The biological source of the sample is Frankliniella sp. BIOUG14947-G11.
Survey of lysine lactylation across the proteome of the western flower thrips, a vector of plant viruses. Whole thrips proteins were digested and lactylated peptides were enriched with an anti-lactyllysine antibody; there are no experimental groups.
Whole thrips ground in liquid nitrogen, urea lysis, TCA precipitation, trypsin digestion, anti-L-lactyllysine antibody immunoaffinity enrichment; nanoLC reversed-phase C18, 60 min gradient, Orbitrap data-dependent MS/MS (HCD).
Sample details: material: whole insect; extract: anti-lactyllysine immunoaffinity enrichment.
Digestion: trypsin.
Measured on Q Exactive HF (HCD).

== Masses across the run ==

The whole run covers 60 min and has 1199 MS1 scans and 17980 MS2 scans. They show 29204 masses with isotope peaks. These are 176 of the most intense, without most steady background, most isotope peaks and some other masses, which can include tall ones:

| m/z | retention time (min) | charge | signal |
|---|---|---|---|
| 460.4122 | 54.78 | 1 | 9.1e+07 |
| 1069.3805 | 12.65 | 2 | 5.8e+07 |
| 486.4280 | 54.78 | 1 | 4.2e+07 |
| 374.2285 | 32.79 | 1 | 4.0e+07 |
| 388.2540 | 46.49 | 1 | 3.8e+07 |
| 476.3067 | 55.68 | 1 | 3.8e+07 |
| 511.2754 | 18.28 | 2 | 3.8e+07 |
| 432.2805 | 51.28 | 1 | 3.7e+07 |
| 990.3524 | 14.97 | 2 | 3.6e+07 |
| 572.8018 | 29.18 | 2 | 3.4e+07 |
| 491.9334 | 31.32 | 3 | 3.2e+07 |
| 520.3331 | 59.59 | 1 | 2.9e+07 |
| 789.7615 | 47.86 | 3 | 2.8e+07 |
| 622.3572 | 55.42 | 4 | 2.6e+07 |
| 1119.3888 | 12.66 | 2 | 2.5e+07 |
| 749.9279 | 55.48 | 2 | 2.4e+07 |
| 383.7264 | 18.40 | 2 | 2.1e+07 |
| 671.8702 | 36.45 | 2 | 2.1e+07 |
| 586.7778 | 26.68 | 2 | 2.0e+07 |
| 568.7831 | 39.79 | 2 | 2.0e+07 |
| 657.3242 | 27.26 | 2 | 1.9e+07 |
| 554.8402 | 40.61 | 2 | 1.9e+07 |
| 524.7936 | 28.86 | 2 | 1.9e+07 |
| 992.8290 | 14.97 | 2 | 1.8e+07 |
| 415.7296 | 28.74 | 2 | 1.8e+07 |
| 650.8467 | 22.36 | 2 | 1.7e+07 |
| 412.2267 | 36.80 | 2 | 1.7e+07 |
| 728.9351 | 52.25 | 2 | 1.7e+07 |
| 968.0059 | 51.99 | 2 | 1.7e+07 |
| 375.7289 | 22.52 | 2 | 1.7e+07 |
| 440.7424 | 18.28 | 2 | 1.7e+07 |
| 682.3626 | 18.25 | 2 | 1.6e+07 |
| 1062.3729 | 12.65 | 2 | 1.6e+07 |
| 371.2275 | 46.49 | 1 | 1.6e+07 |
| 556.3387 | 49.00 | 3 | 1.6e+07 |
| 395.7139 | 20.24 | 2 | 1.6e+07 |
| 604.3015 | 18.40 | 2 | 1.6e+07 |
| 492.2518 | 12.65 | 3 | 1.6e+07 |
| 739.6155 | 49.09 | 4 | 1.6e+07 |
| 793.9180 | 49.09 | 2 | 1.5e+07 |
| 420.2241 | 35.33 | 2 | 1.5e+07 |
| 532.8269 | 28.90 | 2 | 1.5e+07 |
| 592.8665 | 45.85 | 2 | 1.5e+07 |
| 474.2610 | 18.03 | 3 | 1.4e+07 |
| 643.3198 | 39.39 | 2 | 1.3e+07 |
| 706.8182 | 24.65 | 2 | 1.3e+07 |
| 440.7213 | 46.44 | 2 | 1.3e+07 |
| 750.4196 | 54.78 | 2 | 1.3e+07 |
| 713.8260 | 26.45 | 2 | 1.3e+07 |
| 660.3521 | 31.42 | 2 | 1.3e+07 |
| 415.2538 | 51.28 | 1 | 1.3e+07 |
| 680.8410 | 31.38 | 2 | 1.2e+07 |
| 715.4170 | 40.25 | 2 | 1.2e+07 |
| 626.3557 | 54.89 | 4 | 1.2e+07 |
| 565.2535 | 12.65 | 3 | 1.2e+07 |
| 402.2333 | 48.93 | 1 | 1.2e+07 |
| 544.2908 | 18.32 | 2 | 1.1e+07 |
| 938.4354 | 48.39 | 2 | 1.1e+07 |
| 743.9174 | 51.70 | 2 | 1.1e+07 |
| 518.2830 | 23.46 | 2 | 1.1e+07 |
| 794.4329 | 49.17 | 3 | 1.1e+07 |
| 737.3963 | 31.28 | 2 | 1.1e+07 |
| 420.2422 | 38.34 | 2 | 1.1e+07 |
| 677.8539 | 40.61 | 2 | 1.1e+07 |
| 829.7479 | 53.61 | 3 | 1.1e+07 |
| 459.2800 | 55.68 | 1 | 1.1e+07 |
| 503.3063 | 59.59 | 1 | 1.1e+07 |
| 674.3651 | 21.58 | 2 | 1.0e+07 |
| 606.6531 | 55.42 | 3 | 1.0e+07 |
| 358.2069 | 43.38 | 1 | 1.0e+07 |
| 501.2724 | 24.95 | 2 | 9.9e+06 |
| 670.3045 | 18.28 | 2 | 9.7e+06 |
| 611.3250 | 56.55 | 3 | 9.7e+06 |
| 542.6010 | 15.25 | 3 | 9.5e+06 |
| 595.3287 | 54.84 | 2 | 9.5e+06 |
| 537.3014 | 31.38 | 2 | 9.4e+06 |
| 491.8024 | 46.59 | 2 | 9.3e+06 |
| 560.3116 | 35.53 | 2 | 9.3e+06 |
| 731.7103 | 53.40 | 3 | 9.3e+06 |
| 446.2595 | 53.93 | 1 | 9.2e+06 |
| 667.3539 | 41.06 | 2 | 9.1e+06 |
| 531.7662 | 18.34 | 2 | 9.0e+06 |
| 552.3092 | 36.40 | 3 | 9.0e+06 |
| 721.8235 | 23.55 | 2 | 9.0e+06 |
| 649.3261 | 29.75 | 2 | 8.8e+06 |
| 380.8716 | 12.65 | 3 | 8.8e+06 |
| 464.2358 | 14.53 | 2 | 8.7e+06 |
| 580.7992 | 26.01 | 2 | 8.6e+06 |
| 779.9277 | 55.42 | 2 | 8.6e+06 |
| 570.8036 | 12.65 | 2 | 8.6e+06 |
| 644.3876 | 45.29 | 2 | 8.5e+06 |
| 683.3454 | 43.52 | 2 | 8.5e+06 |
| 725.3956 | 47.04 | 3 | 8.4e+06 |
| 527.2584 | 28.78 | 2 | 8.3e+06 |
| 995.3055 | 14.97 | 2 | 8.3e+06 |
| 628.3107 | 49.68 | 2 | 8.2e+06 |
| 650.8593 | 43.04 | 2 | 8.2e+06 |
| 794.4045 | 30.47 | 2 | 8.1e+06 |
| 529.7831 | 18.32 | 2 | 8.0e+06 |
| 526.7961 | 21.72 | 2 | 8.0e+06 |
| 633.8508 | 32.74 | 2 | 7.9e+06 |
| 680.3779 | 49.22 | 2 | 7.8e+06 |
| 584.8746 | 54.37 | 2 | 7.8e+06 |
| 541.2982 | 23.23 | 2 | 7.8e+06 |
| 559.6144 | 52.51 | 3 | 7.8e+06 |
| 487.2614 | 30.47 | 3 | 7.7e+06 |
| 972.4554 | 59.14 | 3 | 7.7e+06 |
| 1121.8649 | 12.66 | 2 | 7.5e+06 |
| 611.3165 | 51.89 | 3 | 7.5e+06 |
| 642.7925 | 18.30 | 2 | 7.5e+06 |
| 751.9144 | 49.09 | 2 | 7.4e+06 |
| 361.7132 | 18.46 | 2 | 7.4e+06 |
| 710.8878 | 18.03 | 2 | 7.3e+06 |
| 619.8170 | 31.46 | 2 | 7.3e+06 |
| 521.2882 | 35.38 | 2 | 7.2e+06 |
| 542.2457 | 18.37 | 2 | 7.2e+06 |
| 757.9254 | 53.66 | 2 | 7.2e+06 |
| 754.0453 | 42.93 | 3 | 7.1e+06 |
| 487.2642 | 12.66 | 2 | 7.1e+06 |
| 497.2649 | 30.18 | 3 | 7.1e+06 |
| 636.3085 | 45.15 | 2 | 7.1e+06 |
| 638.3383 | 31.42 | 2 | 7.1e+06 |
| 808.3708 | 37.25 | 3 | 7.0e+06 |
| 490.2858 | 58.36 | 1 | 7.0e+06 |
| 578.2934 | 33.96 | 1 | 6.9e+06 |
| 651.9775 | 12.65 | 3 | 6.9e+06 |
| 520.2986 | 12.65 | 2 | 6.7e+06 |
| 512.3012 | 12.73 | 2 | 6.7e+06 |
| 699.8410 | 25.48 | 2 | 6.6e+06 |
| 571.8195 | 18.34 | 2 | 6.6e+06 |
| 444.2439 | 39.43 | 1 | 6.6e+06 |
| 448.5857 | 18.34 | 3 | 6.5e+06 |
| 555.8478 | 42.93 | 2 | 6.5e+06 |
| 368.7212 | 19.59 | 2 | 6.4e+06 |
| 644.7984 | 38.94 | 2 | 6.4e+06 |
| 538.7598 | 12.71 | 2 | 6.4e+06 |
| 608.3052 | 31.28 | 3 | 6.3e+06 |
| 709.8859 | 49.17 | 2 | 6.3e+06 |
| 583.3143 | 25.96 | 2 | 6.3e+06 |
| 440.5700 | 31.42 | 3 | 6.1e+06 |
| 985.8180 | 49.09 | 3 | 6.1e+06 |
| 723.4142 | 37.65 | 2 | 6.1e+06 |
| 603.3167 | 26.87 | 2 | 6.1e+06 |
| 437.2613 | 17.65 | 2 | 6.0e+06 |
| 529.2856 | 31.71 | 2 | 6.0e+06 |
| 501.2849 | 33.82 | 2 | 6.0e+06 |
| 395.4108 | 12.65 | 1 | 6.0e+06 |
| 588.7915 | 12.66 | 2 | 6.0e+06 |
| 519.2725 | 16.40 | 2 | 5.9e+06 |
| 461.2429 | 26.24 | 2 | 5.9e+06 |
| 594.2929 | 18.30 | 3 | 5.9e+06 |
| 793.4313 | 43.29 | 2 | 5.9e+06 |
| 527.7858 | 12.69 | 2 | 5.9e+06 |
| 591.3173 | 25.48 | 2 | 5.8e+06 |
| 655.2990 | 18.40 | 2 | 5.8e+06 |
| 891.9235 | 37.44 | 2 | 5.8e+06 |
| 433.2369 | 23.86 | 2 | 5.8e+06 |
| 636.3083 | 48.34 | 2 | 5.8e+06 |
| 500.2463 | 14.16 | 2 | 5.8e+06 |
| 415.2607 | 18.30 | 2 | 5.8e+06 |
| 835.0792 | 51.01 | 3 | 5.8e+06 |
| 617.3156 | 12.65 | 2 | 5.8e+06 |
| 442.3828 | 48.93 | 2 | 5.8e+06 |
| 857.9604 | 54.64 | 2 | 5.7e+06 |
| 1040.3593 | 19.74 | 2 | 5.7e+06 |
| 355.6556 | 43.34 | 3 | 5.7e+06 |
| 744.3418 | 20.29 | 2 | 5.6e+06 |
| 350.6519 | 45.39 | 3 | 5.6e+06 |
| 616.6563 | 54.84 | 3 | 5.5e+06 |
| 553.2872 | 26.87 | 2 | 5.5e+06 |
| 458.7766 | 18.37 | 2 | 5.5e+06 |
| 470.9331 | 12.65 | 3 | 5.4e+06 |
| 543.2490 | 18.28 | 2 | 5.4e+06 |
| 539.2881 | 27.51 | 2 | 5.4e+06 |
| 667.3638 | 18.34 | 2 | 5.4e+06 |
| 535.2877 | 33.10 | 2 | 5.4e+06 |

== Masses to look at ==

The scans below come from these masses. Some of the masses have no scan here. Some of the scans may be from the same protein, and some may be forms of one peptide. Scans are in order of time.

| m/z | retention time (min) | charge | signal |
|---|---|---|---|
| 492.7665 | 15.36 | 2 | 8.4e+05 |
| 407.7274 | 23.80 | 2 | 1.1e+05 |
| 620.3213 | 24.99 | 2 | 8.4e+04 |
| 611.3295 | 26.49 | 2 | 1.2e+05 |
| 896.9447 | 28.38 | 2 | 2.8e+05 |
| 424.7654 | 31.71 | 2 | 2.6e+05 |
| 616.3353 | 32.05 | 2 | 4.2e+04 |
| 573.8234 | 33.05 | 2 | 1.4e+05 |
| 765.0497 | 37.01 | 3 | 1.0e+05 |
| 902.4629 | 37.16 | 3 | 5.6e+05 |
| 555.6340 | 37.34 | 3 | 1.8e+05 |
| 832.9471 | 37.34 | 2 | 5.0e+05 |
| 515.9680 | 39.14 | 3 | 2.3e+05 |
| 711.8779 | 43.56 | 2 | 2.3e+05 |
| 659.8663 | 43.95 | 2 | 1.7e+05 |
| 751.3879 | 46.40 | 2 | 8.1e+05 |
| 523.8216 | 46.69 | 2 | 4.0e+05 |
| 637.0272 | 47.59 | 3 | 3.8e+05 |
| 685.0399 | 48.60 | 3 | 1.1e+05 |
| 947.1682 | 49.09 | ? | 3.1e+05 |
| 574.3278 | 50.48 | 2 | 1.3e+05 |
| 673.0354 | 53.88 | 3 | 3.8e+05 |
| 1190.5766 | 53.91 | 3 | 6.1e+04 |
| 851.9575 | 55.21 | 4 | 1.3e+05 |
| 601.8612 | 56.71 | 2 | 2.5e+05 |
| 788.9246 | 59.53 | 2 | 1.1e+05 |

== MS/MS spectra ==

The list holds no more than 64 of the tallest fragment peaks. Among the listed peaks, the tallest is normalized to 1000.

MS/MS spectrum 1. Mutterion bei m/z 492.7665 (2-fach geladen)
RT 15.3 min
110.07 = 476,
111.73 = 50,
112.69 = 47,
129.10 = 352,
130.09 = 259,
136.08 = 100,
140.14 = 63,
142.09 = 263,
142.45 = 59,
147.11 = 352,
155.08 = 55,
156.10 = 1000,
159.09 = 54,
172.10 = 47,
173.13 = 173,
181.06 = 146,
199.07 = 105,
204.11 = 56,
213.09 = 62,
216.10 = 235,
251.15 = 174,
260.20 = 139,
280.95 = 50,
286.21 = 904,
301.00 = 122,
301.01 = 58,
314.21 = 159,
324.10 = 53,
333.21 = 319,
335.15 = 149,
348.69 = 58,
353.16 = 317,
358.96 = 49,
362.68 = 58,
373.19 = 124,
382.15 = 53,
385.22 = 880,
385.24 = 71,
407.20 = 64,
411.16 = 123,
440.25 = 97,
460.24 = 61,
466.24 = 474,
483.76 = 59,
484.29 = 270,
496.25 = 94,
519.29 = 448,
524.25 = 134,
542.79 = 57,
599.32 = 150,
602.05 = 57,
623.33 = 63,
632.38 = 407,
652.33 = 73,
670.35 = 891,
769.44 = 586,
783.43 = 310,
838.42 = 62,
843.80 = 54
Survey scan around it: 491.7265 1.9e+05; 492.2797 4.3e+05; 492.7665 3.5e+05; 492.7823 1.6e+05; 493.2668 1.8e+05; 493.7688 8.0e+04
Fragment annotation: {"y1 +K": 147.11, "y2 +K(+58.01)": 333.21, "y3 +W": 519.29, "y4 +L": 632.38, "y5 +H": 769.44, "y5²⁺": 385.22, "b2 +SQ": 216.10, "b3 +H": 353.16, "b4 +L": 466.24, "b6 +WK(+58.01)": 838.42, "y1-H2O": 129.10, "y1-NH3": 130.09, "b2-NH3": 199.07, "b3-H2O": 335.15, "p-H2O²⁺": 483.76, "int(HL)": 251.15, "int(WK(+58.01))": 373.19, "int(HLWK(+58.01))": 623.33, "imm H": 110.07, "imm W": 159.09}
Best candidate: SQHLWK(+58.01)K
Confidence: leaning, 75%
From: 3-ketoacyl-CoA thiolase, mitochondrial (LOC113207220, A0A6J1SEL8, Frankliniella occidentalis), if the peptide is right

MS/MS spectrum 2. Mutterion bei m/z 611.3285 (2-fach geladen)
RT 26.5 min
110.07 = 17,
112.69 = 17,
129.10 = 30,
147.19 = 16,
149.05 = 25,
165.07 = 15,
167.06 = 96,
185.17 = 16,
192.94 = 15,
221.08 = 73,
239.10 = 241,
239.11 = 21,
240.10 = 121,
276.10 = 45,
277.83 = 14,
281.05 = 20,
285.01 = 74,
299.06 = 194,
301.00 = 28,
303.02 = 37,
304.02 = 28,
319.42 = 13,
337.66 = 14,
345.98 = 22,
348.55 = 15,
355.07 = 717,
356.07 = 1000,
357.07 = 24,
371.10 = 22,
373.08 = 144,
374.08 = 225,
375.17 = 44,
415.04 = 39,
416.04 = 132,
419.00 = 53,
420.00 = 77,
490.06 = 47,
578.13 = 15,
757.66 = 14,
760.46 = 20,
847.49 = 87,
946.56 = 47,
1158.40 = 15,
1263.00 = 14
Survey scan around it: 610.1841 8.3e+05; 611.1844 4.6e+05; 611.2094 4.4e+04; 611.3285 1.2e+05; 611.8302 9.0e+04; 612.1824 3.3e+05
Fragment annotation: {"y7": 760.46, "y8 +S": 847.49, "y9 +V": 946.56, "b2 +M(+15.99)Q": 276.10, "b3 +V": 375.17, "y1-H2O": 129.10}
Best candidate: M(+15.99)QVSGIGSK(+72.02)VK
Confidence: doubtful, 30%
Also possible: M(+15.99)QVSGIGSKVK(+72.02) - doubtful, 5%
These differ only in where the modification sits.
From: Mitochondrial 2-oxoglutarate/malate carrier protein (LOC113206903, A0A6J1SD51, Frankliniella occidentalis), if the peptide is right

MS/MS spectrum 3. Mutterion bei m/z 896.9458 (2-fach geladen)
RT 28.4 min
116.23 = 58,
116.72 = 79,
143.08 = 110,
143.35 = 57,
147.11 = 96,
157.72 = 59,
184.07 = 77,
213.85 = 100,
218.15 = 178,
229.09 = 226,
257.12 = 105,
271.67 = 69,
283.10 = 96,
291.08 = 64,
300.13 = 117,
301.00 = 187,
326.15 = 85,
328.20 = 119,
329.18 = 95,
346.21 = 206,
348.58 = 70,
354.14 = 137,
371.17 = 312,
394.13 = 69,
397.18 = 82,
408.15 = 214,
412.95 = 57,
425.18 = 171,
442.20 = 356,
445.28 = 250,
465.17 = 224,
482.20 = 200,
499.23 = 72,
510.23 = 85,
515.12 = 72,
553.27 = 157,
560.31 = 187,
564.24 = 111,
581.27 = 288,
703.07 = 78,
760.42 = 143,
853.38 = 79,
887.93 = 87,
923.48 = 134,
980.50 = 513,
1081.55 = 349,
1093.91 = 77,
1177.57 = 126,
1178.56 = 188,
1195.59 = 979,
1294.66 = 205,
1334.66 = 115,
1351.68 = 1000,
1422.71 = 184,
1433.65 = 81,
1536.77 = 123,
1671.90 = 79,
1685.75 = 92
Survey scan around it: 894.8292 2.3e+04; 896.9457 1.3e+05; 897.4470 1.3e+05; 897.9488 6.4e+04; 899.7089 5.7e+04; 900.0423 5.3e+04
Fragment annotation: {"y1 +K": 147.11, "y2 +A": 218.15, "y3 +Q": 346.21, "y4 +V": 445.28, "y5 +D": 560.31, "y6 +K(+72.02)": 760.42, "y7 +Y": 923.48, "y8 +G": 980.50, "y9 +T": 1081.55, "y10 +N": 1195.59, "y11 +V": 1294.66, "y12 +G": 1351.68, "y13 +A": 1422.71, "y14 +N": 1536.77, "b2 +AA": 143.08, "b3 +N": 257.12, "b4 +N": 371.17, "b5 +A": 442.20, "b6 +G": 499.23, "y3-H2O": 328.20, "y3-NH3": 329.18, "y10-H2O": 1177.57, "y10-NH3": 1178.56, "y12-NH3": 1334.66, "b4-NH3": 354.14, "b5-NH3": 425.18, "b6-NH3": 482.20, "b7-NH3": 581.27, "b10-NH3": 853.38, "p-H2O²⁺": 887.93, "int(NN)": 229.09, "int(ANN)": 300.13}
Best candidate: AANNAGVNTGYK(+72.02)DVQAK
Confidence: fairly confident, 90%
From: Cysteine protease CP10 (Q95VQ3, Frankliniella occidentalis)

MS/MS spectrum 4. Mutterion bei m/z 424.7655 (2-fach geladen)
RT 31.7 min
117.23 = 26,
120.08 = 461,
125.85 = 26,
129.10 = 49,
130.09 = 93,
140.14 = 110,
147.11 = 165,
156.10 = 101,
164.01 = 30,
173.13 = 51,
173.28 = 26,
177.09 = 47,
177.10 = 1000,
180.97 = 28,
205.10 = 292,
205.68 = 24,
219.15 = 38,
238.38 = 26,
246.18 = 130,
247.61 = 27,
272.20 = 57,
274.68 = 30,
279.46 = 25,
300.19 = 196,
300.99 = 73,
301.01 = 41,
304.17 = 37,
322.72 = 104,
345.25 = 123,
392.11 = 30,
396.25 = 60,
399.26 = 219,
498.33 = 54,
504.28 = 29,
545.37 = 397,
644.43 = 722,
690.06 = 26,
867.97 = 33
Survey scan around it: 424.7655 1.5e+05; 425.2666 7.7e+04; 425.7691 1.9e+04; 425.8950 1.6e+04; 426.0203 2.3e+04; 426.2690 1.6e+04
Fragment annotation: {"y1 +K": 147.11, "y2 +V": 246.18, "y3 +V": 345.25, "y4 +K(+72.02)": 545.37, "y5 +V": 644.43, "y5²⁺": 322.72, "y6²⁺ +F": 396.25, "b2 +GF": 205.10, "b3 +V": 304.17, "b4 +K(+72.02)": 504.28, "y1-H2O": 129.10, "y1-NH3": 130.09, "a2": 177.10, "int(VK(+72.02)-CO)": 272.20, "int(VK(+72.02))": 300.19, "int(VK(+72.02)V)": 399.26, "int(VK(+72.02)VV)": 498.33, "imm F": 120.08}
Best candidate: GFVK(+72.02)VVK
Confidence: fairly confident, 90%
From: Large ribosomal subunit protein uL18 (LOC113209077, A0A6J1SS99, Frankliniella occidentalis)

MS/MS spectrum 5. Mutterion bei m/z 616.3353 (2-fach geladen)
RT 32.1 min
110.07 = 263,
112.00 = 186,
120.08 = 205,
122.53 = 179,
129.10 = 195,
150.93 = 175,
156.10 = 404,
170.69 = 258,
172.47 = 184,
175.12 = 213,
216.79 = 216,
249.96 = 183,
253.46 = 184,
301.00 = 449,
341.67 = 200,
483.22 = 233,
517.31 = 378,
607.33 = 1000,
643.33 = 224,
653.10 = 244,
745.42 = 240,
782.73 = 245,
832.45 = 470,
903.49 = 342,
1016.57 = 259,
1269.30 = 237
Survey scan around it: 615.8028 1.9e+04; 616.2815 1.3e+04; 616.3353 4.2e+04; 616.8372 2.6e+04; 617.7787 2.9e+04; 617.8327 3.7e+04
Fragment annotation: {"y1 +R": 175.12, "y4 +AK(+72.02)A": 517.31, "y6 +EV": 745.42, "y7 +S": 832.45, "y8 +A": 903.49, "y9 +L": 1016.57, "p-H2O²⁺": 607.33}
Best candidate: QSLASEVAK(+72.02)AR
Confidence: fairly confident, 90%
From: Probable elongation factor 1-delta isoform X1 (LOC113218097, A0A6J1TMP8, Frankliniella occidentalis)

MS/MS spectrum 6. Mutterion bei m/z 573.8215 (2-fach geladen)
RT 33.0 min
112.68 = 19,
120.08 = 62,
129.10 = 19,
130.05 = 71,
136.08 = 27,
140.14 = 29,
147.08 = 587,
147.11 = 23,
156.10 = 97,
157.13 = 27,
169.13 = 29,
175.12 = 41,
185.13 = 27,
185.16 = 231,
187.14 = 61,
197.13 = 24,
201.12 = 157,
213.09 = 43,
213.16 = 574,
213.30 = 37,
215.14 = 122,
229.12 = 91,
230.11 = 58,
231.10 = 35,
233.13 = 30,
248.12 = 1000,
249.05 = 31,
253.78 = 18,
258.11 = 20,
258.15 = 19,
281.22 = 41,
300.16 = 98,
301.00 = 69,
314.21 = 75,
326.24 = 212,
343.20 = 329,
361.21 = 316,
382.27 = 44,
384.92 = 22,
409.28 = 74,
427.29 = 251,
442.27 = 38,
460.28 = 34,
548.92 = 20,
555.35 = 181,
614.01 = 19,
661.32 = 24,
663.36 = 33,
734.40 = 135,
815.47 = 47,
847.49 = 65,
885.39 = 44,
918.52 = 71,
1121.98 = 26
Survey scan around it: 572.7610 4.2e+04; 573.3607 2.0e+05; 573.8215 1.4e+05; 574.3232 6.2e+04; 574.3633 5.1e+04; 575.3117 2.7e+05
Fragment annotation: {"y1 +K": 147.11, "y5": 663.36, "y6 +A": 734.40, "y7 +I": 847.49, "y8 +A": 918.52, "b2 +DI": 229.12, "b3 +A": 300.16, "y1-H2O": 129.10, "a2": 201.12}
Best candidate: DIAIATK(+72.02)NTK
Confidence: tentative, 40%
From: ATPase family AAA domain-containing protein 3A homolog (LOC113212148, A0A6J1SZ47, Frankliniella occidentalis), if the peptide is right

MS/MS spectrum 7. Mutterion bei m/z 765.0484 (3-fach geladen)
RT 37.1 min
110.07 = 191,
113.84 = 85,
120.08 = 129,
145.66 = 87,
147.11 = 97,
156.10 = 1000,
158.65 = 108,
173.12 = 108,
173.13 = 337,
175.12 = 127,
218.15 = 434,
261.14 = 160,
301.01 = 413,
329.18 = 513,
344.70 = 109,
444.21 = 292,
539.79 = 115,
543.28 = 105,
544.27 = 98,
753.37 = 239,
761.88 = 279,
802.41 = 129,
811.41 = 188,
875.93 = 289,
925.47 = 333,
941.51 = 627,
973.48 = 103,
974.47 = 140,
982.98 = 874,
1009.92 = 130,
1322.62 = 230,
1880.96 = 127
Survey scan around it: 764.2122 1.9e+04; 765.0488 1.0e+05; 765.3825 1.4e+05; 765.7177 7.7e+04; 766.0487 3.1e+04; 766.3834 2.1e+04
Fragment annotation: {"y2 +LE": 261.14, "y8": 941.51, "y9²⁺ +H": 539.79, "y11 +DE": 1322.62, "y13²⁺ +TV": 761.88, "y14²⁺ +V": 811.41, "y15²⁺ +E": 875.93, "y16²⁺ +V": 925.47, "y17²⁺ +D": 982.98, "b2 +K(+72.02)Q": 329.18, "b3 +D": 444.21, "b4 +V": 543.28, "y14-H2O²⁺": 802.41, "y17-NH3²⁺": 974.47, "b6-H2O": 753.37, "a1": 173.13, "imm H": 110.07}
Best candidate: K(+72.02)QDVEVTVDEHPRPQTTLE
Confidence: fairly confident, 90%
From: 3-ketoacyl-CoA thiolase, mitochondrial (LOC113207220, A0A6J1SEL8, Frankliniella occidentalis)

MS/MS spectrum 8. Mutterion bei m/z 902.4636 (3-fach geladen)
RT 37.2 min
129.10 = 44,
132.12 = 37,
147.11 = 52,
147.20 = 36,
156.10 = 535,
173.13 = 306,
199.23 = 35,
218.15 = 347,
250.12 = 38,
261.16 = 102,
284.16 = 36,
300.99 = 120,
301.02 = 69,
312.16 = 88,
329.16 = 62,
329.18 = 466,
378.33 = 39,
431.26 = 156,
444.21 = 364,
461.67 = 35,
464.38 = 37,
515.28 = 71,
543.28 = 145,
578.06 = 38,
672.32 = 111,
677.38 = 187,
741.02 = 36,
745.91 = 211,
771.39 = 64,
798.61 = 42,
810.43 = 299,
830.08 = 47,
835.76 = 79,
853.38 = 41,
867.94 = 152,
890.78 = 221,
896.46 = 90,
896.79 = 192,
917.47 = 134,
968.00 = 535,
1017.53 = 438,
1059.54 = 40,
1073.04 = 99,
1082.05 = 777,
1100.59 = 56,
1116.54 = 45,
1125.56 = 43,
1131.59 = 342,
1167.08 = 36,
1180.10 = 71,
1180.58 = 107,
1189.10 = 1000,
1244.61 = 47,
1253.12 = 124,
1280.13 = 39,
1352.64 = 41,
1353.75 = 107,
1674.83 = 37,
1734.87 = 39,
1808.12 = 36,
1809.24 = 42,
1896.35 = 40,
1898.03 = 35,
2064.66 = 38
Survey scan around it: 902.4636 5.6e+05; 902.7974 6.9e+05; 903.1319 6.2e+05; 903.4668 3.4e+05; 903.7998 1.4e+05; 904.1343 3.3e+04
Relative to scan 7, this peptide measures about 412.25 Da heavier. Recurring here: scan 7's b2, b3 and b4. Moved by the same mass, divided by the ion's charge: scan 7's y8 to 1353.75 (y12 here), y9²⁺ to 745.91 (y13²⁺ here), y11 to 1734.87 (y15 here), y13²⁺ to 968.00 (y17²⁺ here), y14²⁺ to 1017.53 (y18²⁺ here).
Fragment annotation: {"y1 +K": 147.11, "y2 +N": 261.16, "y4 +GL": 431.26, "y10": 1100.59, "y12 +PR": 1353.75, "y12²⁺": 677.38, "y13²⁺ +H": 745.91, "y14²⁺ +E": 810.43, "y15 +D": 1734.87, "y15²⁺": 867.94, "y16²⁺ +V": 917.47, "y17²⁺ +T": 968.00, "y18²⁺ +V": 1017.53, "y19²⁺ +E": 1082.05, "y20²⁺ +V": 1131.59, "y21²⁺ +D": 1189.10, "y22²⁺ +Q": 1253.12, "y22³⁺": 835.76, "b2 +K(+72.02)Q": 329.18, "b3 +D": 444.21, "b4 +V": 543.28, "b5 +E": 672.32, "b6 +V": 771.39, "b11": 1352.64, "b22²⁺": 1280.13, "y1-H2O": 129.10, "y19-H2O²⁺": 1073.04, "y21-H2O²⁺": 1180.10, "y21-NH3²⁺": 1180.58, "y22-NH3²⁺": 1244.61, "b2-NH3": 312.16, "a1": 173.13, "a4": 515.28, "p-H2O³⁺": 896.46, "p-NH3³⁺": 896.79}
Best candidate: K(+72.02)QDVEVTVDEHPRPQTTLEGLNK
Confidence: fairly confident, 90%
From: 3-ketoacyl-CoA thiolase, mitochondrial (LOC113207220, A0A6J1SEL8, Frankliniella occidentalis)

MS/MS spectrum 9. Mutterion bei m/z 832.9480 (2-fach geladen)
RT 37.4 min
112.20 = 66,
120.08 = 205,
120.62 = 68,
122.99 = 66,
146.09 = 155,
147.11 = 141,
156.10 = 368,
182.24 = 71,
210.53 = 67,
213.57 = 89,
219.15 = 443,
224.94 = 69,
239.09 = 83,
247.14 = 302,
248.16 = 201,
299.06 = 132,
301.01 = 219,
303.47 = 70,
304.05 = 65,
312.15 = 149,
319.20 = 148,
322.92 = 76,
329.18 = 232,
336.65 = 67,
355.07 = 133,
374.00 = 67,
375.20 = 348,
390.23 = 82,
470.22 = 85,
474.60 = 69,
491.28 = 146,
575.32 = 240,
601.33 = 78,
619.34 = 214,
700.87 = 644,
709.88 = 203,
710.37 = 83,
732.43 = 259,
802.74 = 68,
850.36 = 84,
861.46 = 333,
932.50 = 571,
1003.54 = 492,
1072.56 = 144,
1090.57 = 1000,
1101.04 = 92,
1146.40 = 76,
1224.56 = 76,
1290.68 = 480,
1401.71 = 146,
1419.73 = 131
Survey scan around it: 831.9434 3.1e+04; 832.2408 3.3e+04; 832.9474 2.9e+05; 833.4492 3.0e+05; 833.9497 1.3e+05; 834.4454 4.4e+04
Fragment annotation: {"y1 +K": 147.11, "y2 +T": 248.16, "y3 +A": 319.20, "y4 +A": 390.23, "y5 +T": 491.28, "y6 +Q": 619.34, "y7 +L": 732.43, "y8 +E": 861.46, "y9 +A": 932.50, "y10 +A": 1003.54, "y11 +S": 1090.57, "y12 +K(+72.02)": 1290.68, "y13²⁺ +Q": 709.88, "b2 +FV": 247.14, "b3 +Q": 375.20, "b4 +K(+72.02)": 575.32, "y6-H2O": 601.33, "y11-H2O": 1072.56, "y13-NH3": 1401.71, "a2": 219.15, "int(QK(+72.02))": 329.18, "imm F": 120.08}
Best candidate: FVQK(+72.02)SAAELQTAATK
Confidence: fairly confident, 90%
From: 3-ketoacyl-CoA thiolase, mitochondrial (LOC113207220, A0A6J1SEL8, Frankliniella occidentalis)

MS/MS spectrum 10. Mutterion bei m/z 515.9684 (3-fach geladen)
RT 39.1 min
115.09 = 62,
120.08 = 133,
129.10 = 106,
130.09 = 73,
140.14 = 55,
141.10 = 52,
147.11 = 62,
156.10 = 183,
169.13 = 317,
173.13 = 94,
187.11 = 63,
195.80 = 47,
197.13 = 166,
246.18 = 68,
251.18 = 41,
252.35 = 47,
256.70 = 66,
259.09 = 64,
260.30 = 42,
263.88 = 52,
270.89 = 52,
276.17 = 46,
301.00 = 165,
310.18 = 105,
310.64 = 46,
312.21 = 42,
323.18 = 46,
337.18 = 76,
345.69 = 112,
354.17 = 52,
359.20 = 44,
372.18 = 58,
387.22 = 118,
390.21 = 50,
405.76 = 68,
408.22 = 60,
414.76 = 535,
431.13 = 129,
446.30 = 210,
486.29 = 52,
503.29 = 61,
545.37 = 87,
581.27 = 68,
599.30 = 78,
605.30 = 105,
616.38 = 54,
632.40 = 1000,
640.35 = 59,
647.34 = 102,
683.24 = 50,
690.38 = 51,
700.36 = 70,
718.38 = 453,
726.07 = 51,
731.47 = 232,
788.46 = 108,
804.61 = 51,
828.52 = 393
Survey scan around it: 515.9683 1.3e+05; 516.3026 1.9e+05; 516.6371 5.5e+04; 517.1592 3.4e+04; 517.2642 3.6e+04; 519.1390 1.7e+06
Fragment annotation: {"y1 +K": 147.11, "y2 +V": 246.18, "y3 +K(+72.02)": 446.30, "y4 +V": 545.37, "y5 +S": 632.40, "y6 +V": 731.47, "y7 +P": 828.52, "y7²⁺": 414.76, "b2 +FK": 276.17, "b5 +EEL": 647.34, "b6 +A": 718.38, "b7²⁺ +P": 408.22, "y1-H2O": 129.10, "y1-NH3": 130.09, "y7-H2O²⁺": 405.76, "b6-H2O": 700.36, "a6": 690.38, "int(PV-CO)": 169.13, "int(VS)": 187.11, "int(PV)": 197.13, "int(EE)": 259.09, "int(EEL-H2O)": 354.17, "int(EEL)": 372.18, "int(SVK(+72.02))": 387.22, "int(VSVK(+72.02))": 486.29, "imm F": 120.08}
Best candidate: FKEELAPVSVK(+72.02)VK
Confidence: fairly confident, 90%
From: 3-ketoacyl-CoA thiolase, mitochondrial (LOC113207220, A0A6J1SEL8, Frankliniella occidentalis)

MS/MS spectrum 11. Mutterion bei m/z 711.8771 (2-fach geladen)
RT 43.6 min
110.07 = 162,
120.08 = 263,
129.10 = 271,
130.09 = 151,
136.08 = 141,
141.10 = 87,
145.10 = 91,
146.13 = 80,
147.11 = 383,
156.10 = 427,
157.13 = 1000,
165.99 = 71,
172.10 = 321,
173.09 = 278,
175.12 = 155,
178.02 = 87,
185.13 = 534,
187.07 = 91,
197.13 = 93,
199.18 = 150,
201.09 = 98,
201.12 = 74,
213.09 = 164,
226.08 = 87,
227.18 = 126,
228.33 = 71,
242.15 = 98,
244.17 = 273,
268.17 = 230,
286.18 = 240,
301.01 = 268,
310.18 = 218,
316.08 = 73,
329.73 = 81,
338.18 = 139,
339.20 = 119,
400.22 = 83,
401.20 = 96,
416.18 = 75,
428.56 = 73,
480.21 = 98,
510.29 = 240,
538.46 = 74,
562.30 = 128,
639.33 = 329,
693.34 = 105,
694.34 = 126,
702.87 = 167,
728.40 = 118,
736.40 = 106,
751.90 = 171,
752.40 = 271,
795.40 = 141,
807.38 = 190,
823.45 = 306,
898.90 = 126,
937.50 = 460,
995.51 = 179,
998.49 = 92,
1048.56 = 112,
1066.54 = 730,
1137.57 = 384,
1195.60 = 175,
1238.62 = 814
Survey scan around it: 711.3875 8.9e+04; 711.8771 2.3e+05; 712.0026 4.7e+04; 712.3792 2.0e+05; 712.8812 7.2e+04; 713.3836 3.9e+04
Fragment annotation: {"y1 +K": 147.11, "y2 +Y": 310.18, "y3 +K(+72.02)": 510.29, "y4 +E": 639.33, "y6 +LA": 823.45, "y7 +N": 937.50, "y8 +E": 1066.54, "y9 +A": 1137.57, "y10 +T": 1238.62, "b2 +AI": 185.13, "b3 +T": 286.18, "y1-H2O": 129.10, "y1-NH3": 130.09, "y5-NH3": 693.34, "b3-H2O": 268.17, "b4-H2O": 339.20, "a2": 157.13, "p-H2O²⁺": 702.87, "int(TA-CO)": 145.10, "int(TA)": 173.09, "int(AE)": 201.09, "int(AEK(+72.02))": 401.20, "int(TAEN)": 416.18, "imm Y": 136.08}
Best candidate: AITAENLAEK(+72.02)YK
Confidence: fairly confident, 90%
From: 3-ketoacyl-CoA thiolase, mitochondrial (LOC113207220, A0A6J1SEL8, Frankliniella occidentalis)

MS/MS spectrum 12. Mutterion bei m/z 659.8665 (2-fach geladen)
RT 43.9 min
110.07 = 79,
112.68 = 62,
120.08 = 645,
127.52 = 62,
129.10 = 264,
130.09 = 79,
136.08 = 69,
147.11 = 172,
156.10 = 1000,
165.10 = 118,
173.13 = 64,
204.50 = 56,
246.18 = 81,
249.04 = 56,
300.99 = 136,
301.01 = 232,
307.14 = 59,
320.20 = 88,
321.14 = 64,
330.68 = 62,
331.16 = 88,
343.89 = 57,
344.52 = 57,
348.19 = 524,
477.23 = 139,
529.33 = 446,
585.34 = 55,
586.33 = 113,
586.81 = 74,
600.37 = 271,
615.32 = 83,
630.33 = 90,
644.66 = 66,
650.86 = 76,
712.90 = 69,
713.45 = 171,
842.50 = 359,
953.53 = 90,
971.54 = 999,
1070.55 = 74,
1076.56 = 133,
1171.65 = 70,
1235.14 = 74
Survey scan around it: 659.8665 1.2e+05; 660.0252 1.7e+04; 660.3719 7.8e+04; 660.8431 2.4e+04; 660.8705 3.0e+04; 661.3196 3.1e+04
Fragment annotation: {"y1 +K": 147.11, "y2 +V": 246.18, "y5 +PVS": 529.33, "y6 +A": 600.37, "y7 +L": 713.45, "y8 +E": 842.50, "y9 +E": 971.54, "y10 +K(+72.02)": 1171.65, "y10²⁺": 586.33, "b2 +FK(+72.02)": 348.19, "b3 +E": 477.23, "b10²⁺": 586.81, "y1-H2O": 129.10, "y1-NH3": 130.09, "y9-H2O": 953.53, "b2-NH3": 331.16, "a2": 320.20, "p-H2O²⁺": 650.86, "imm F": 120.08}
Best candidate: FK(+72.02)EELAPVSVK
Confidence: fairly confident, 90%
From: 3-ketoacyl-CoA thiolase, mitochondrial (LOC113207220, A0A6J1SEL8, Frankliniella occidentalis)

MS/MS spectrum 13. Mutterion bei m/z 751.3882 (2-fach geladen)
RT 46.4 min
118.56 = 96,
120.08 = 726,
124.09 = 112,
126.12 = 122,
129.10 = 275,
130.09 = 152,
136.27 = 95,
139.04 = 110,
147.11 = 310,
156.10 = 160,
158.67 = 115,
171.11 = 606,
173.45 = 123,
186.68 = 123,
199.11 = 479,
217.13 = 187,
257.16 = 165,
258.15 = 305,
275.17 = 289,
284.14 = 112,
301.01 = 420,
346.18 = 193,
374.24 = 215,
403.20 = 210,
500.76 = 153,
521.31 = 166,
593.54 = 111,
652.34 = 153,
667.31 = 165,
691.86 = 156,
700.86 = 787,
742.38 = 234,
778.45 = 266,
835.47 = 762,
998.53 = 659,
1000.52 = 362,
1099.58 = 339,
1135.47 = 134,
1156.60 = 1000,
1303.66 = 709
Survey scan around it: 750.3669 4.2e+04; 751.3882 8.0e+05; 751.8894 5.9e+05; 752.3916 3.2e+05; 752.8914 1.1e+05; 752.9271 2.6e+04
Fragment annotation: {"y1 +K": 147.11, "y2 +Q": 275.17, "y3 +V": 374.24, "y4 +F": 521.31, "y6 +GK(+72.02)": 778.45, "y7 +G": 835.47, "y8 +Y": 998.53, "y9 +T": 1099.58, "y10 +G": 1156.60, "y11 +F": 1303.66, "y11²⁺": 652.34, "y12²⁺ +P": 700.86, "b2 +TP": 199.11, "b3 +F": 346.18, "b4 +G": 403.20, "b6 +TY": 667.31, "y1-H2O": 129.10, "y1-NH3": 130.09, "y2-H2O": 257.16, "y2-NH3": 258.15, "y12-H2O²⁺": 691.86, "a2": 171.11, "p-H2O²⁺": 742.38, "imm F": 120.08}
Best candidate: TPFGTYGGK(+72.02)FVQK
Confidence: fairly confident, 90%
From: 3-ketoacyl-CoA thiolase, mitochondrial (LOC113207220, A0A6J1SEL8, Frankliniella occidentalis)

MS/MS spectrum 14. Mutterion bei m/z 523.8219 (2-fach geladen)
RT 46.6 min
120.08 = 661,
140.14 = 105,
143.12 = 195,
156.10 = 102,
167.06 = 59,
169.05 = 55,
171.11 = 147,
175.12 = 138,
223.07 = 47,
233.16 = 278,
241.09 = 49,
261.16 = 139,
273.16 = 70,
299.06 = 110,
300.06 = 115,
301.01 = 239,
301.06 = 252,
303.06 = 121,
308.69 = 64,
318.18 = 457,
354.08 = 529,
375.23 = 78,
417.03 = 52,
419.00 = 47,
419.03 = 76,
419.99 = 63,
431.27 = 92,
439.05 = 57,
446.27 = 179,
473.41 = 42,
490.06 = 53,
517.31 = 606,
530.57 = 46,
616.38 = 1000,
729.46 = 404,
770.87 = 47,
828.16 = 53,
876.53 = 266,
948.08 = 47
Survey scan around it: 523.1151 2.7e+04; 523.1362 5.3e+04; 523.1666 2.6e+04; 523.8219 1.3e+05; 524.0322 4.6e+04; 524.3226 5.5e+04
Fragment annotation: {"y1 +R": 175.12, "y2 +K(+72.02)": 375.23, "y3 +A": 446.27, "y4 +A": 517.31, "y5 +V": 616.38, "y5²⁺": 308.69, "y6 +I": 729.46, "y7 +F": 876.53, "b2 +GI": 171.11, "b3 +F": 318.18, "b4 +I": 431.27, "a2": 143.12, "int(IF-CO)": 233.16, "int(IF)": 261.16, "imm F": 120.08}
Best candidate: GIFIVAAK(+72.02)R
Confidence: fairly confident, 90%
From: 3-ketoacyl-CoA thiolase, mitochondrial (LOC113207220, A0A6J1SEL8, Frankliniella occidentalis)

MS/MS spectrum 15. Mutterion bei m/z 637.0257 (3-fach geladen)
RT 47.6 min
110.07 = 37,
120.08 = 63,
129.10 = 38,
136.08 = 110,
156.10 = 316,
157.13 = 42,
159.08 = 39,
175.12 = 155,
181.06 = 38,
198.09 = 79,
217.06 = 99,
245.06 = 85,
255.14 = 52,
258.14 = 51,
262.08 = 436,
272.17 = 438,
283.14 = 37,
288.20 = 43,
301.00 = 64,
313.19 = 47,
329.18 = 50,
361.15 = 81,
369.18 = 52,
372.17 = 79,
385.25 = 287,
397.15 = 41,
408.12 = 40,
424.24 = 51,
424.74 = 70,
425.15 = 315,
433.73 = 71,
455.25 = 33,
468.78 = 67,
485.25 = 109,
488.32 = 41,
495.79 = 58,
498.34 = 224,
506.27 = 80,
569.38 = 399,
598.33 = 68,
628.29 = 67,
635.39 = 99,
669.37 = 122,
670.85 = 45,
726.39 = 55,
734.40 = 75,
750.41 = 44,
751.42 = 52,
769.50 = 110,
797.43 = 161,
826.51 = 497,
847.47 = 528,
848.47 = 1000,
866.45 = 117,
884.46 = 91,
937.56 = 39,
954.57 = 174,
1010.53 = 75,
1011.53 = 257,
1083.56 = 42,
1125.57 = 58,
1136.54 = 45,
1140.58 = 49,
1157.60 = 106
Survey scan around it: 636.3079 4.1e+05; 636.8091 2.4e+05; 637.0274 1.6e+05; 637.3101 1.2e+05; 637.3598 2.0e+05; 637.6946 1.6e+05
Fragment annotation: {"y1 +R": 175.12, "y2 +P": 272.17, "y3 +L": 385.25, "y4 +L": 498.34, "y5 +A": 569.38, "y6 +K(+72.02)": 769.50, "y7 +G": 826.51, "y8 +Q": 954.57, "b3 +FSH": 372.17, "b4 +I": 485.25, "b5 +L": 598.33, "b6 +A": 669.37, "b7 +G": 726.39, "b8 +A": 797.43, "b9 +S": 884.46, "b11 +AQ": 1083.56, "b12 +G": 1140.58, "b13²⁺ +K(+72.02)": 670.85, "y2-NH3": 255.14, "b9-H2O": 866.45, "b9-H2O²⁺": 433.73, "int(AS)": 159.08, "int(GK(+72.02))": 258.14, "int(LAGA)": 313.19, "int(GK(+72.02)A)": 329.18, "imm H": 110.07, "imm F": 120.08}
Best candidate: FSHILAGASAQGK(+72.02)ALLPR
Confidence: fairly confident, 90%
From: Electron transfer flavoprotein subunit alpha (LOC113206140, A0A9C6TWW6, Frankliniella occidentalis)

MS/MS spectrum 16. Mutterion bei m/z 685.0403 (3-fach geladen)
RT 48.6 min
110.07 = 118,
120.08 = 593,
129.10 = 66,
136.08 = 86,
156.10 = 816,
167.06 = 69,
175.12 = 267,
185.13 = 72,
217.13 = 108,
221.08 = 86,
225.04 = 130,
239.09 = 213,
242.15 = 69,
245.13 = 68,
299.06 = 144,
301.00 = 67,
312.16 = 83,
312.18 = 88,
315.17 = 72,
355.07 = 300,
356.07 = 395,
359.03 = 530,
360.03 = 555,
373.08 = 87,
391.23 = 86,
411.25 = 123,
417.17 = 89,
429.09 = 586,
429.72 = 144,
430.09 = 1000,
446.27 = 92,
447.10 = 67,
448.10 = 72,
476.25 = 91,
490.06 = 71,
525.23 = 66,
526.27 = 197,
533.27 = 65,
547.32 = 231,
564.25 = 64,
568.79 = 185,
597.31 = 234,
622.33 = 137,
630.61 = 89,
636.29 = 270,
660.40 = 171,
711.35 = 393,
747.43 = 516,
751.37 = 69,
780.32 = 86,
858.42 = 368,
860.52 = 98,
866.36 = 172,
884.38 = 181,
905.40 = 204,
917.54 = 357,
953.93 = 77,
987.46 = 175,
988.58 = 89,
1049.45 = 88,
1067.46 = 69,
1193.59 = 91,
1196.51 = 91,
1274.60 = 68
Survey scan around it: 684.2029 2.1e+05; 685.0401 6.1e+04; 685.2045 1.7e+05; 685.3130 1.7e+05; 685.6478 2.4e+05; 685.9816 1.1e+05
Fragment annotation: {"y1 +R": 175.12, "y4 +GLT": 446.27, "y5 +T": 547.32, "y6 +L": 660.40, "y7 +S": 747.43, "y8 +L": 860.52, "y9 +G": 917.54, "y10 +A": 988.58, "b6": 622.33, "b7 +E": 751.37, "b8²⁺ +K(+72.02)": 476.25, "b9²⁺ +N": 533.27, "b10²⁺ +A": 568.79, "b11 +G": 1193.59, "int(AGL)": 242.15, "imm H": 110.07}
Best candidate: NAHSLVEK(+72.02)NAGLSLTGLTR
Confidence: fairly confident, 90%
From: Microsomal triacylglycerol transfer protein isoform X1 (LOC113202785, A0A9C6U2X1, Frankliniella occidentalis)

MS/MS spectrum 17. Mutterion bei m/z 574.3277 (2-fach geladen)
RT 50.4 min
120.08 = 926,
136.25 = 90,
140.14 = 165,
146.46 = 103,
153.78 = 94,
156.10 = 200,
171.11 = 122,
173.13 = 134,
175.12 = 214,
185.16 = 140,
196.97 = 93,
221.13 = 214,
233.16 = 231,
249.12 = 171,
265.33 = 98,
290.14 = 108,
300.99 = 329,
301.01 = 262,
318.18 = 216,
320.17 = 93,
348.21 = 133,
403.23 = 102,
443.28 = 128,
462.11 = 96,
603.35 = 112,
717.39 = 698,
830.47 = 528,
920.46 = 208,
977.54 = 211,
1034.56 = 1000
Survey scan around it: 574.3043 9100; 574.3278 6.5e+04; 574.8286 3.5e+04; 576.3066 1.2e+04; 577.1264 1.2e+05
Fragment annotation: {"y1 +R": 175.12, "y6": 830.47, "y7 +F": 977.54, "b2 +AV": 171.11, "b3 +F": 318.18, "y2-H2O": 320.17, "imm F": 120.08}
Best candidate: AVFVKHQYR
Confidence: tentative, 60%

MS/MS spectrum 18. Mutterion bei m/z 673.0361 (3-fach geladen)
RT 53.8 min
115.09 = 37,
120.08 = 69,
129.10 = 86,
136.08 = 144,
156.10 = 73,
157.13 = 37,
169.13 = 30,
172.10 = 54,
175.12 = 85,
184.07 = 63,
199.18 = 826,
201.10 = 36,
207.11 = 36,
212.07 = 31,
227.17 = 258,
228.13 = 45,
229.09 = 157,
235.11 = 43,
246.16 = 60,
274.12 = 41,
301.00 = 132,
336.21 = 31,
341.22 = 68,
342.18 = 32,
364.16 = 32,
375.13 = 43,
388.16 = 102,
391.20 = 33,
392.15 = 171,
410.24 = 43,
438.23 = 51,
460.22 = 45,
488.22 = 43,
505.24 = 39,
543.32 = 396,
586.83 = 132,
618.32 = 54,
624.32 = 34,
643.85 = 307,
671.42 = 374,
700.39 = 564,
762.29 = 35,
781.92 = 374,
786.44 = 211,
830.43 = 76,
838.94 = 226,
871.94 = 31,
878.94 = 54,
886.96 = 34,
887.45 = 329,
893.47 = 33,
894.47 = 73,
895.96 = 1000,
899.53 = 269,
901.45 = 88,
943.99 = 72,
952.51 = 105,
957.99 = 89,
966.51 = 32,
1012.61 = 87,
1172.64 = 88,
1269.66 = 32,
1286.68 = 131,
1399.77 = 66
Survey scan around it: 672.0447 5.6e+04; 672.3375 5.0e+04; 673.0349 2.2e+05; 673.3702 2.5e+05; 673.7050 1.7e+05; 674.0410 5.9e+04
Fragment annotation: -
Best candidate: no peptide assigned

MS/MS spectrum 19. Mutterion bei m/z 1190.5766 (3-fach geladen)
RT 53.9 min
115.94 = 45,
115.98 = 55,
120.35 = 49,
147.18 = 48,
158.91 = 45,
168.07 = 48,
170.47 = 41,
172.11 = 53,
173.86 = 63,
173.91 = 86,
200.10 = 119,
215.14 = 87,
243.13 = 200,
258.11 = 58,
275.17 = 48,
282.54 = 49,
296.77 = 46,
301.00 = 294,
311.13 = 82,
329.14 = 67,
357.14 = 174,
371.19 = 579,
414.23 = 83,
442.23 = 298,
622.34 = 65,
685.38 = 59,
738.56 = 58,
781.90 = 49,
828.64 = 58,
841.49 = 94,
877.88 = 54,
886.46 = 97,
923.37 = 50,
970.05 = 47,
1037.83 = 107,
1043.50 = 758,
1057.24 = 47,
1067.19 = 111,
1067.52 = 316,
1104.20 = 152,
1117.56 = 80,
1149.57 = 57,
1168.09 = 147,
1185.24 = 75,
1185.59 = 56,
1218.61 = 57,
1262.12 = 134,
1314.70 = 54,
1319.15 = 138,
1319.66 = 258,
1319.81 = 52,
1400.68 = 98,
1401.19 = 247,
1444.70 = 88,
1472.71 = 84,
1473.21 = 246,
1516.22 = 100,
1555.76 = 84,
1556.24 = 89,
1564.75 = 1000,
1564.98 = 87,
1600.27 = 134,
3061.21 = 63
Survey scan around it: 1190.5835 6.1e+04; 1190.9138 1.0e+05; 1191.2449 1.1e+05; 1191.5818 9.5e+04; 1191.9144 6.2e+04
Fragment annotation: {"y3 +GAK": 275.17, "y7": 685.38, "y8 +R": 841.49, "y11²⁺ +K(+72.02)SD": 622.34, "y12 +A": 1314.70, "y16²⁺": 886.46, "y20²⁺": 1117.56, "y21²⁺ +T": 1168.09, "y22²⁺ +T": 1218.61, "y23²⁺ +S": 1262.12, "y24²⁺ +N": 1319.15, "y25²⁺ +Y": 1400.68, "y27²⁺ +GS": 1472.71, "y28²⁺ +S": 1516.22, "y29²⁺ +P": 1564.75, "y30²⁺ +A": 1600.27, "y30³⁺": 1067.19, "b2 +IE": 243.13, "b3 +Q": 371.19, "b4 +A": 442.23, "b28²⁺": 1556.24, "y29-H2O²⁺": 1555.76, "a2": 215.14, "a4": 414.23, "int(QA-CO)": 172.11, "int(QA)": 200.10, "int(EQ)": 258.11, "int(EQA-H2O)": 311.13, "int(EQA)": 329.14, "y30³⁺ M+1": 1067.52, "y24²⁺ M+1": 1319.66, "y25²⁺ M+1": 1401.19, "y27²⁺ M+1": 1473.21}
Best candidate: IEQAPSGSYNSTTSEFVSQELAK(+72.02)SDRPELAGAK
Confidence: leaning, 75%
From: Electron transfer flavoprotein subunit alpha (LOC113206140, A0A9C6TWW6, Frankliniella occidentalis), if the peptide is right

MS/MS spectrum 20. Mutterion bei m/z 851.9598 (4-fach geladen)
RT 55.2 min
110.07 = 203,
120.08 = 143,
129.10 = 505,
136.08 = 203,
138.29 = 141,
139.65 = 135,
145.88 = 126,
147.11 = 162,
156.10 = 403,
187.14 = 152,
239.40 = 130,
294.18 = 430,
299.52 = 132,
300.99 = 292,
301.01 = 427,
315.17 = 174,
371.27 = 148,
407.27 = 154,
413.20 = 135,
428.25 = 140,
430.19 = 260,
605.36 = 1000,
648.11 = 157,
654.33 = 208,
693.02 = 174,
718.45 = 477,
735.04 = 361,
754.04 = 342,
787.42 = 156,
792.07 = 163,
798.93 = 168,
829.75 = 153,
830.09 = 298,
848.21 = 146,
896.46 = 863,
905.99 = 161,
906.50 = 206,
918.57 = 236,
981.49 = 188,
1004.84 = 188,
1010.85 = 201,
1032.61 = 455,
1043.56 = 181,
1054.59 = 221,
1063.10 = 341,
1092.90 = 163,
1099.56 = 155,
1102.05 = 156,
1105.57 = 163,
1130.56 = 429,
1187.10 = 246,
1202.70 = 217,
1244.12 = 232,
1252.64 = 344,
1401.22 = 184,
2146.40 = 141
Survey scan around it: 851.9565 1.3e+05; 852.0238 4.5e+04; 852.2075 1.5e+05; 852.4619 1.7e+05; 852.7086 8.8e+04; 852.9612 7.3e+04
Fragment annotation: {"y1 +K": 147.11, "y2 +F": 294.18, "y3 +I": 407.27, "y5 +PT": 605.36, "y6 +L": 718.45, "y7 +K(+72.02)": 918.57, "y8 +N": 1032.61, "y10 +GL": 1202.70, "y18²⁺": 1063.10, "y28³⁺": 1092.90, "b17³⁺": 654.33, "b19²⁺ +LE": 1102.05, "b19³⁺": 735.04, "b20²⁺ +G": 1130.56, "b20³⁺": 754.04, "b21²⁺ +L": 1187.10, "b22²⁺ +N": 1244.12, "b22³⁺": 829.75, "b23³⁺ +K(+72.02)": 896.46, "y1-H2O": 129.10, "y18-NH3²⁺": 1054.59, "int(NK(+72.02))": 315.17, "int(LNK(+72.02))": 428.25, "imm H": 110.07, "imm F": 120.08, "b22³⁺ M+1": 830.09}
Best candidate: KQDVEVTVDEHPRPQTTLEGLNK(+72.02)LPTIFK
Confidence: tentative, 40%
From: 3-ketoacyl-CoA thiolase, mitochondrial (LOC113207220, A0A6J1SEL8, Frankliniella occidentalis), if the peptide is right

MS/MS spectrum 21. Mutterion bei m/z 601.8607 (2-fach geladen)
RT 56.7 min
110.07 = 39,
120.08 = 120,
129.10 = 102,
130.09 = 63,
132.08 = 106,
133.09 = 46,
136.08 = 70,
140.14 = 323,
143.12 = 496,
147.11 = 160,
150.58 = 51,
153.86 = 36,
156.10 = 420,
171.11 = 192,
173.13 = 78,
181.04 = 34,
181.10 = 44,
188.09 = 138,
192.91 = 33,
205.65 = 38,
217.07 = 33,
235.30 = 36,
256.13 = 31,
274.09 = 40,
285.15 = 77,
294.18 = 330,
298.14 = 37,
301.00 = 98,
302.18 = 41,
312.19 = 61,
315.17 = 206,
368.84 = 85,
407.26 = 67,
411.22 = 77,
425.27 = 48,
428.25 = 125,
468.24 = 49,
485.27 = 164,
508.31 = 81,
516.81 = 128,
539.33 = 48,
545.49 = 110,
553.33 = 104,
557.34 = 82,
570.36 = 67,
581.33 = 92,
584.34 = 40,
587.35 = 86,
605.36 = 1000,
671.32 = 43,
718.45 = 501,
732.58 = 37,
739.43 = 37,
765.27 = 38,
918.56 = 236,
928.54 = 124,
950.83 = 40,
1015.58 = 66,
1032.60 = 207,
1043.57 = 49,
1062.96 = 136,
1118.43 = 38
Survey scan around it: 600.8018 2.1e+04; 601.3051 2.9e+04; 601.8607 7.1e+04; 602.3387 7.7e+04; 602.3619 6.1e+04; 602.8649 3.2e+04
Fragment annotation: {"y1 +K": 147.11, "y2 +F": 294.18, "y3 +I": 407.26, "y4 +T": 508.31, "y5 +P": 605.36, "y6 +L": 718.45, "y7 +K(+72.02)": 918.56, "y8 +N": 1032.60, "y8²⁺": 516.81, "b2 +GL": 171.11, "b3 +N": 285.15, "b4 +K(+72.02)": 485.27, "y1-H2O": 129.10, "y1-NH3": 130.09, "y5-H2O": 587.35, "y8-NH3": 1015.58, "b4-NH3": 468.24, "b5-NH3": 581.33, "a2": 143.12, "int(LPT)": 312.19, "int(NK(+72.02))": 315.17, "int(LPTI)": 425.27, "int(LNK(+72.02))": 428.25, "imm F": 120.08}
Best candidate: GLNK(+72.02)LPTIFK
Confidence: fairly confident, 90%
From: 3-ketoacyl-CoA thiolase, mitochondrial (LOC113207220, A0A6J1SEL8, Frankliniella occidentalis)

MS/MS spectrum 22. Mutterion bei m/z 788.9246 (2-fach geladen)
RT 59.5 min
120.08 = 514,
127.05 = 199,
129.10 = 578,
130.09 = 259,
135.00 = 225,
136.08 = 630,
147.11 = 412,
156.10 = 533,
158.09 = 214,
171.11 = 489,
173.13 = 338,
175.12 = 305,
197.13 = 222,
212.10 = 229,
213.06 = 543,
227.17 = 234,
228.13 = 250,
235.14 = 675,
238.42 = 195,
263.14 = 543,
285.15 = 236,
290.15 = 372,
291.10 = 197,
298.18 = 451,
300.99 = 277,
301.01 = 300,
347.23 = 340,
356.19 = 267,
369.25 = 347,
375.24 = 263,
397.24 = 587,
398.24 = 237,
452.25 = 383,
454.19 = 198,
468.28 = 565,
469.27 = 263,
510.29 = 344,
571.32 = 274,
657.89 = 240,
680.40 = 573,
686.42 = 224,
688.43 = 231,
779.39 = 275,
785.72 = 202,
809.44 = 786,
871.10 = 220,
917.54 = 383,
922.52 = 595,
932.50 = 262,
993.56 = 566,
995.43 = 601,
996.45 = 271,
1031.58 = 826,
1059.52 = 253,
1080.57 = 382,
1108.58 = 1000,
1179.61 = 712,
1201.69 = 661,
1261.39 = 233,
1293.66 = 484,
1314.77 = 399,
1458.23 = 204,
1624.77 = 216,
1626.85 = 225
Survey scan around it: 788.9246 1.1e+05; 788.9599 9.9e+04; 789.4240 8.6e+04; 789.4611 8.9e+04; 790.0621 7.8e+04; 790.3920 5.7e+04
Fragment annotation: {"y1 +K": 147.11, "y2 +K(+72.02)": 347.23, "y3 +Y": 510.29, "y5 +GL": 680.40, "y6 +E": 809.44, "y7 +I": 922.52, "y8 +A": 993.56, "y9 +D": 1108.58, "y10 +A": 1179.61, "y11 +N": 1293.66, "b2 +LG": 171.11, "b4 +LN": 398.24, "b5 +A": 469.27, "y1-H2O": 129.10, "y1-NH3": 130.09, "b5-NH3": 452.25, "int(GLN)": 285.15, "int(GLNA)": 356.19, "imm Y": 136.08}
Best candidate: LGLNADAIEGLYK(+72.02)K
Confidence: fairly confident, 90%
From: Large ribosomal subunit protein uL18 (LOC113209077, A0A6J1SS99, Frankliniella occidentalis)

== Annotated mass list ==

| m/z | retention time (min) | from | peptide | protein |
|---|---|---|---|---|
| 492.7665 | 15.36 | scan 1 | SQHLWK(+58.01)K (uncertain) | 3-ketoacyl-CoA thiolase, mitochondrial (A0A6J1SEL8), if the peptide is right |
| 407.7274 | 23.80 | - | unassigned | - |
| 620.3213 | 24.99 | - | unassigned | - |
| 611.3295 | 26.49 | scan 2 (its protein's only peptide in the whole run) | M(+15.99)QVSGIGSK(+72.02)VK (only a guess) | Mitochondrial 2-oxoglutarate/malate carrier protein (A0A6J1SD51), if the peptide is right (rests on one peptide) |
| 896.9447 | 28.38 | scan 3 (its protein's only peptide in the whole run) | AANNAGVNTGYK(+72.02)DVQAK | Cysteine protease CP10 (Q95VQ3) (rests on one peptide) |
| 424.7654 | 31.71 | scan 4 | GFVK(+72.02)VVK | Large ribosomal subunit protein uL18 (A0A6J1SS99) |
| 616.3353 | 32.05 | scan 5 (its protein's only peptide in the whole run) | QSLASEVAK(+72.02)AR | Probable elongation factor 1-delta isoform X1 (A0A6J1TMP8) (rests on one peptide) |
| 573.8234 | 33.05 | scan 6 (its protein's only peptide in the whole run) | DIAIATK(+72.02)NTK (only a guess) | ATPase family AAA domain-containing protein 3A homolog (A0A6J1SZ47), if the peptide is right (rests on one peptide) |
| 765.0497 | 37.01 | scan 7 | K(+72.02)QDVEVTVDEHPRPQTTLE | 3-ketoacyl-CoA thiolase, mitochondrial (A0A6J1SEL8) |
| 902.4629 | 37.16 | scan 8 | K(+72.02)QDVEVTVDEHPRPQTTLEGLNK | 3-ketoacyl-CoA thiolase, mitochondrial (A0A6J1SEL8) |
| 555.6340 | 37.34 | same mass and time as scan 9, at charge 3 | FVQK(+72.02)SAAELQTAATK | 3-ketoacyl-CoA thiolase, mitochondrial (A0A6J1SEL8) |
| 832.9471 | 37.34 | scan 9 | FVQK(+72.02)SAAELQTAATK | 3-ketoacyl-CoA thiolase, mitochondrial (A0A6J1SEL8) |
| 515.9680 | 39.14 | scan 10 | FKEELAPVSVK(+72.02)VK | 3-ketoacyl-CoA thiolase, mitochondrial (A0A6J1SEL8) |
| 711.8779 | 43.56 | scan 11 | AITAENLAEK(+72.02)YK | 3-ketoacyl-CoA thiolase, mitochondrial (A0A6J1SEL8) |
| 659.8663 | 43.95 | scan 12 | FK(+72.02)EELAPVSVK | 3-ketoacyl-CoA thiolase, mitochondrial (A0A6J1SEL8) |
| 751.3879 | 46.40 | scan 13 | TPFGTYGGK(+72.02)FVQK | 3-ketoacyl-CoA thiolase, mitochondrial (A0A6J1SEL8) |
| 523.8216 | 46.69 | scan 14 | GIFIVAAK(+72.02)R | 3-ketoacyl-CoA thiolase, mitochondrial (A0A6J1SEL8) |
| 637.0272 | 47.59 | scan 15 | FSHILAGASAQGK(+72.02)ALLPR | Electron transfer flavoprotein subunit alpha (A0A9C6TWW6) |
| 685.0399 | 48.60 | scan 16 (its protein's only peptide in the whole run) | NAHSLVEK(+72.02)NAGLSLTGLTR | Microsomal triacylglycerol transfer protein isoform X1 (A0A9C6U2X1) (rests on one peptide) |
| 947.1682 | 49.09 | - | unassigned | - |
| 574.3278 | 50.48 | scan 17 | AVFVKHQYR (uncertain) | - |
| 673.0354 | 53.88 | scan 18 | unassigned | - |
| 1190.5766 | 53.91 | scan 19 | IEQAPSGSYNSTTSEFVSQELAK(+72.02)SDRPELAGAK (uncertain) | Electron transfer flavoprotein subunit alpha (A0A9C6TWW6), if the peptide is right |
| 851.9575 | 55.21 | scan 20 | KQDVEVTVDEHPRPQTTLEGLNK(+72.02)LPTIFK (only a guess) | 3-ketoacyl-CoA thiolase, mitochondrial (A0A6J1SEL8), if the peptide is right |
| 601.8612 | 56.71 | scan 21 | GLNK(+72.02)LPTIFK | 3-ketoacyl-CoA thiolase, mitochondrial (A0A6J1SEL8) |
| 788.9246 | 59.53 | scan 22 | LGLNADAIEGLYK(+72.02)K | Large ribosomal subunit protein uL18 (A0A6J1SS99) |

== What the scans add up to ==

- Scans 4 and 22: 2 peptides of Large ribosomal subunit protein uL18 (LOC113209077, A0A6J1SS99, Frankliniella occidentalis). These scans cover residues 2-8 and 229-242 of its 297 residues.
- Scans 7, 8, 9, 10, 11, 12, 13, 14 and 21: 9 peptides of 3-ketoacyl-CoA thiolase, mitochondrial (LOC113207220, A0A6J1SEL8, Frankliniella occidentalis). These scans cover residues 7-39, 164-175 and 201-242 of its 398 residues. Scans 1 and 20 may belong here too.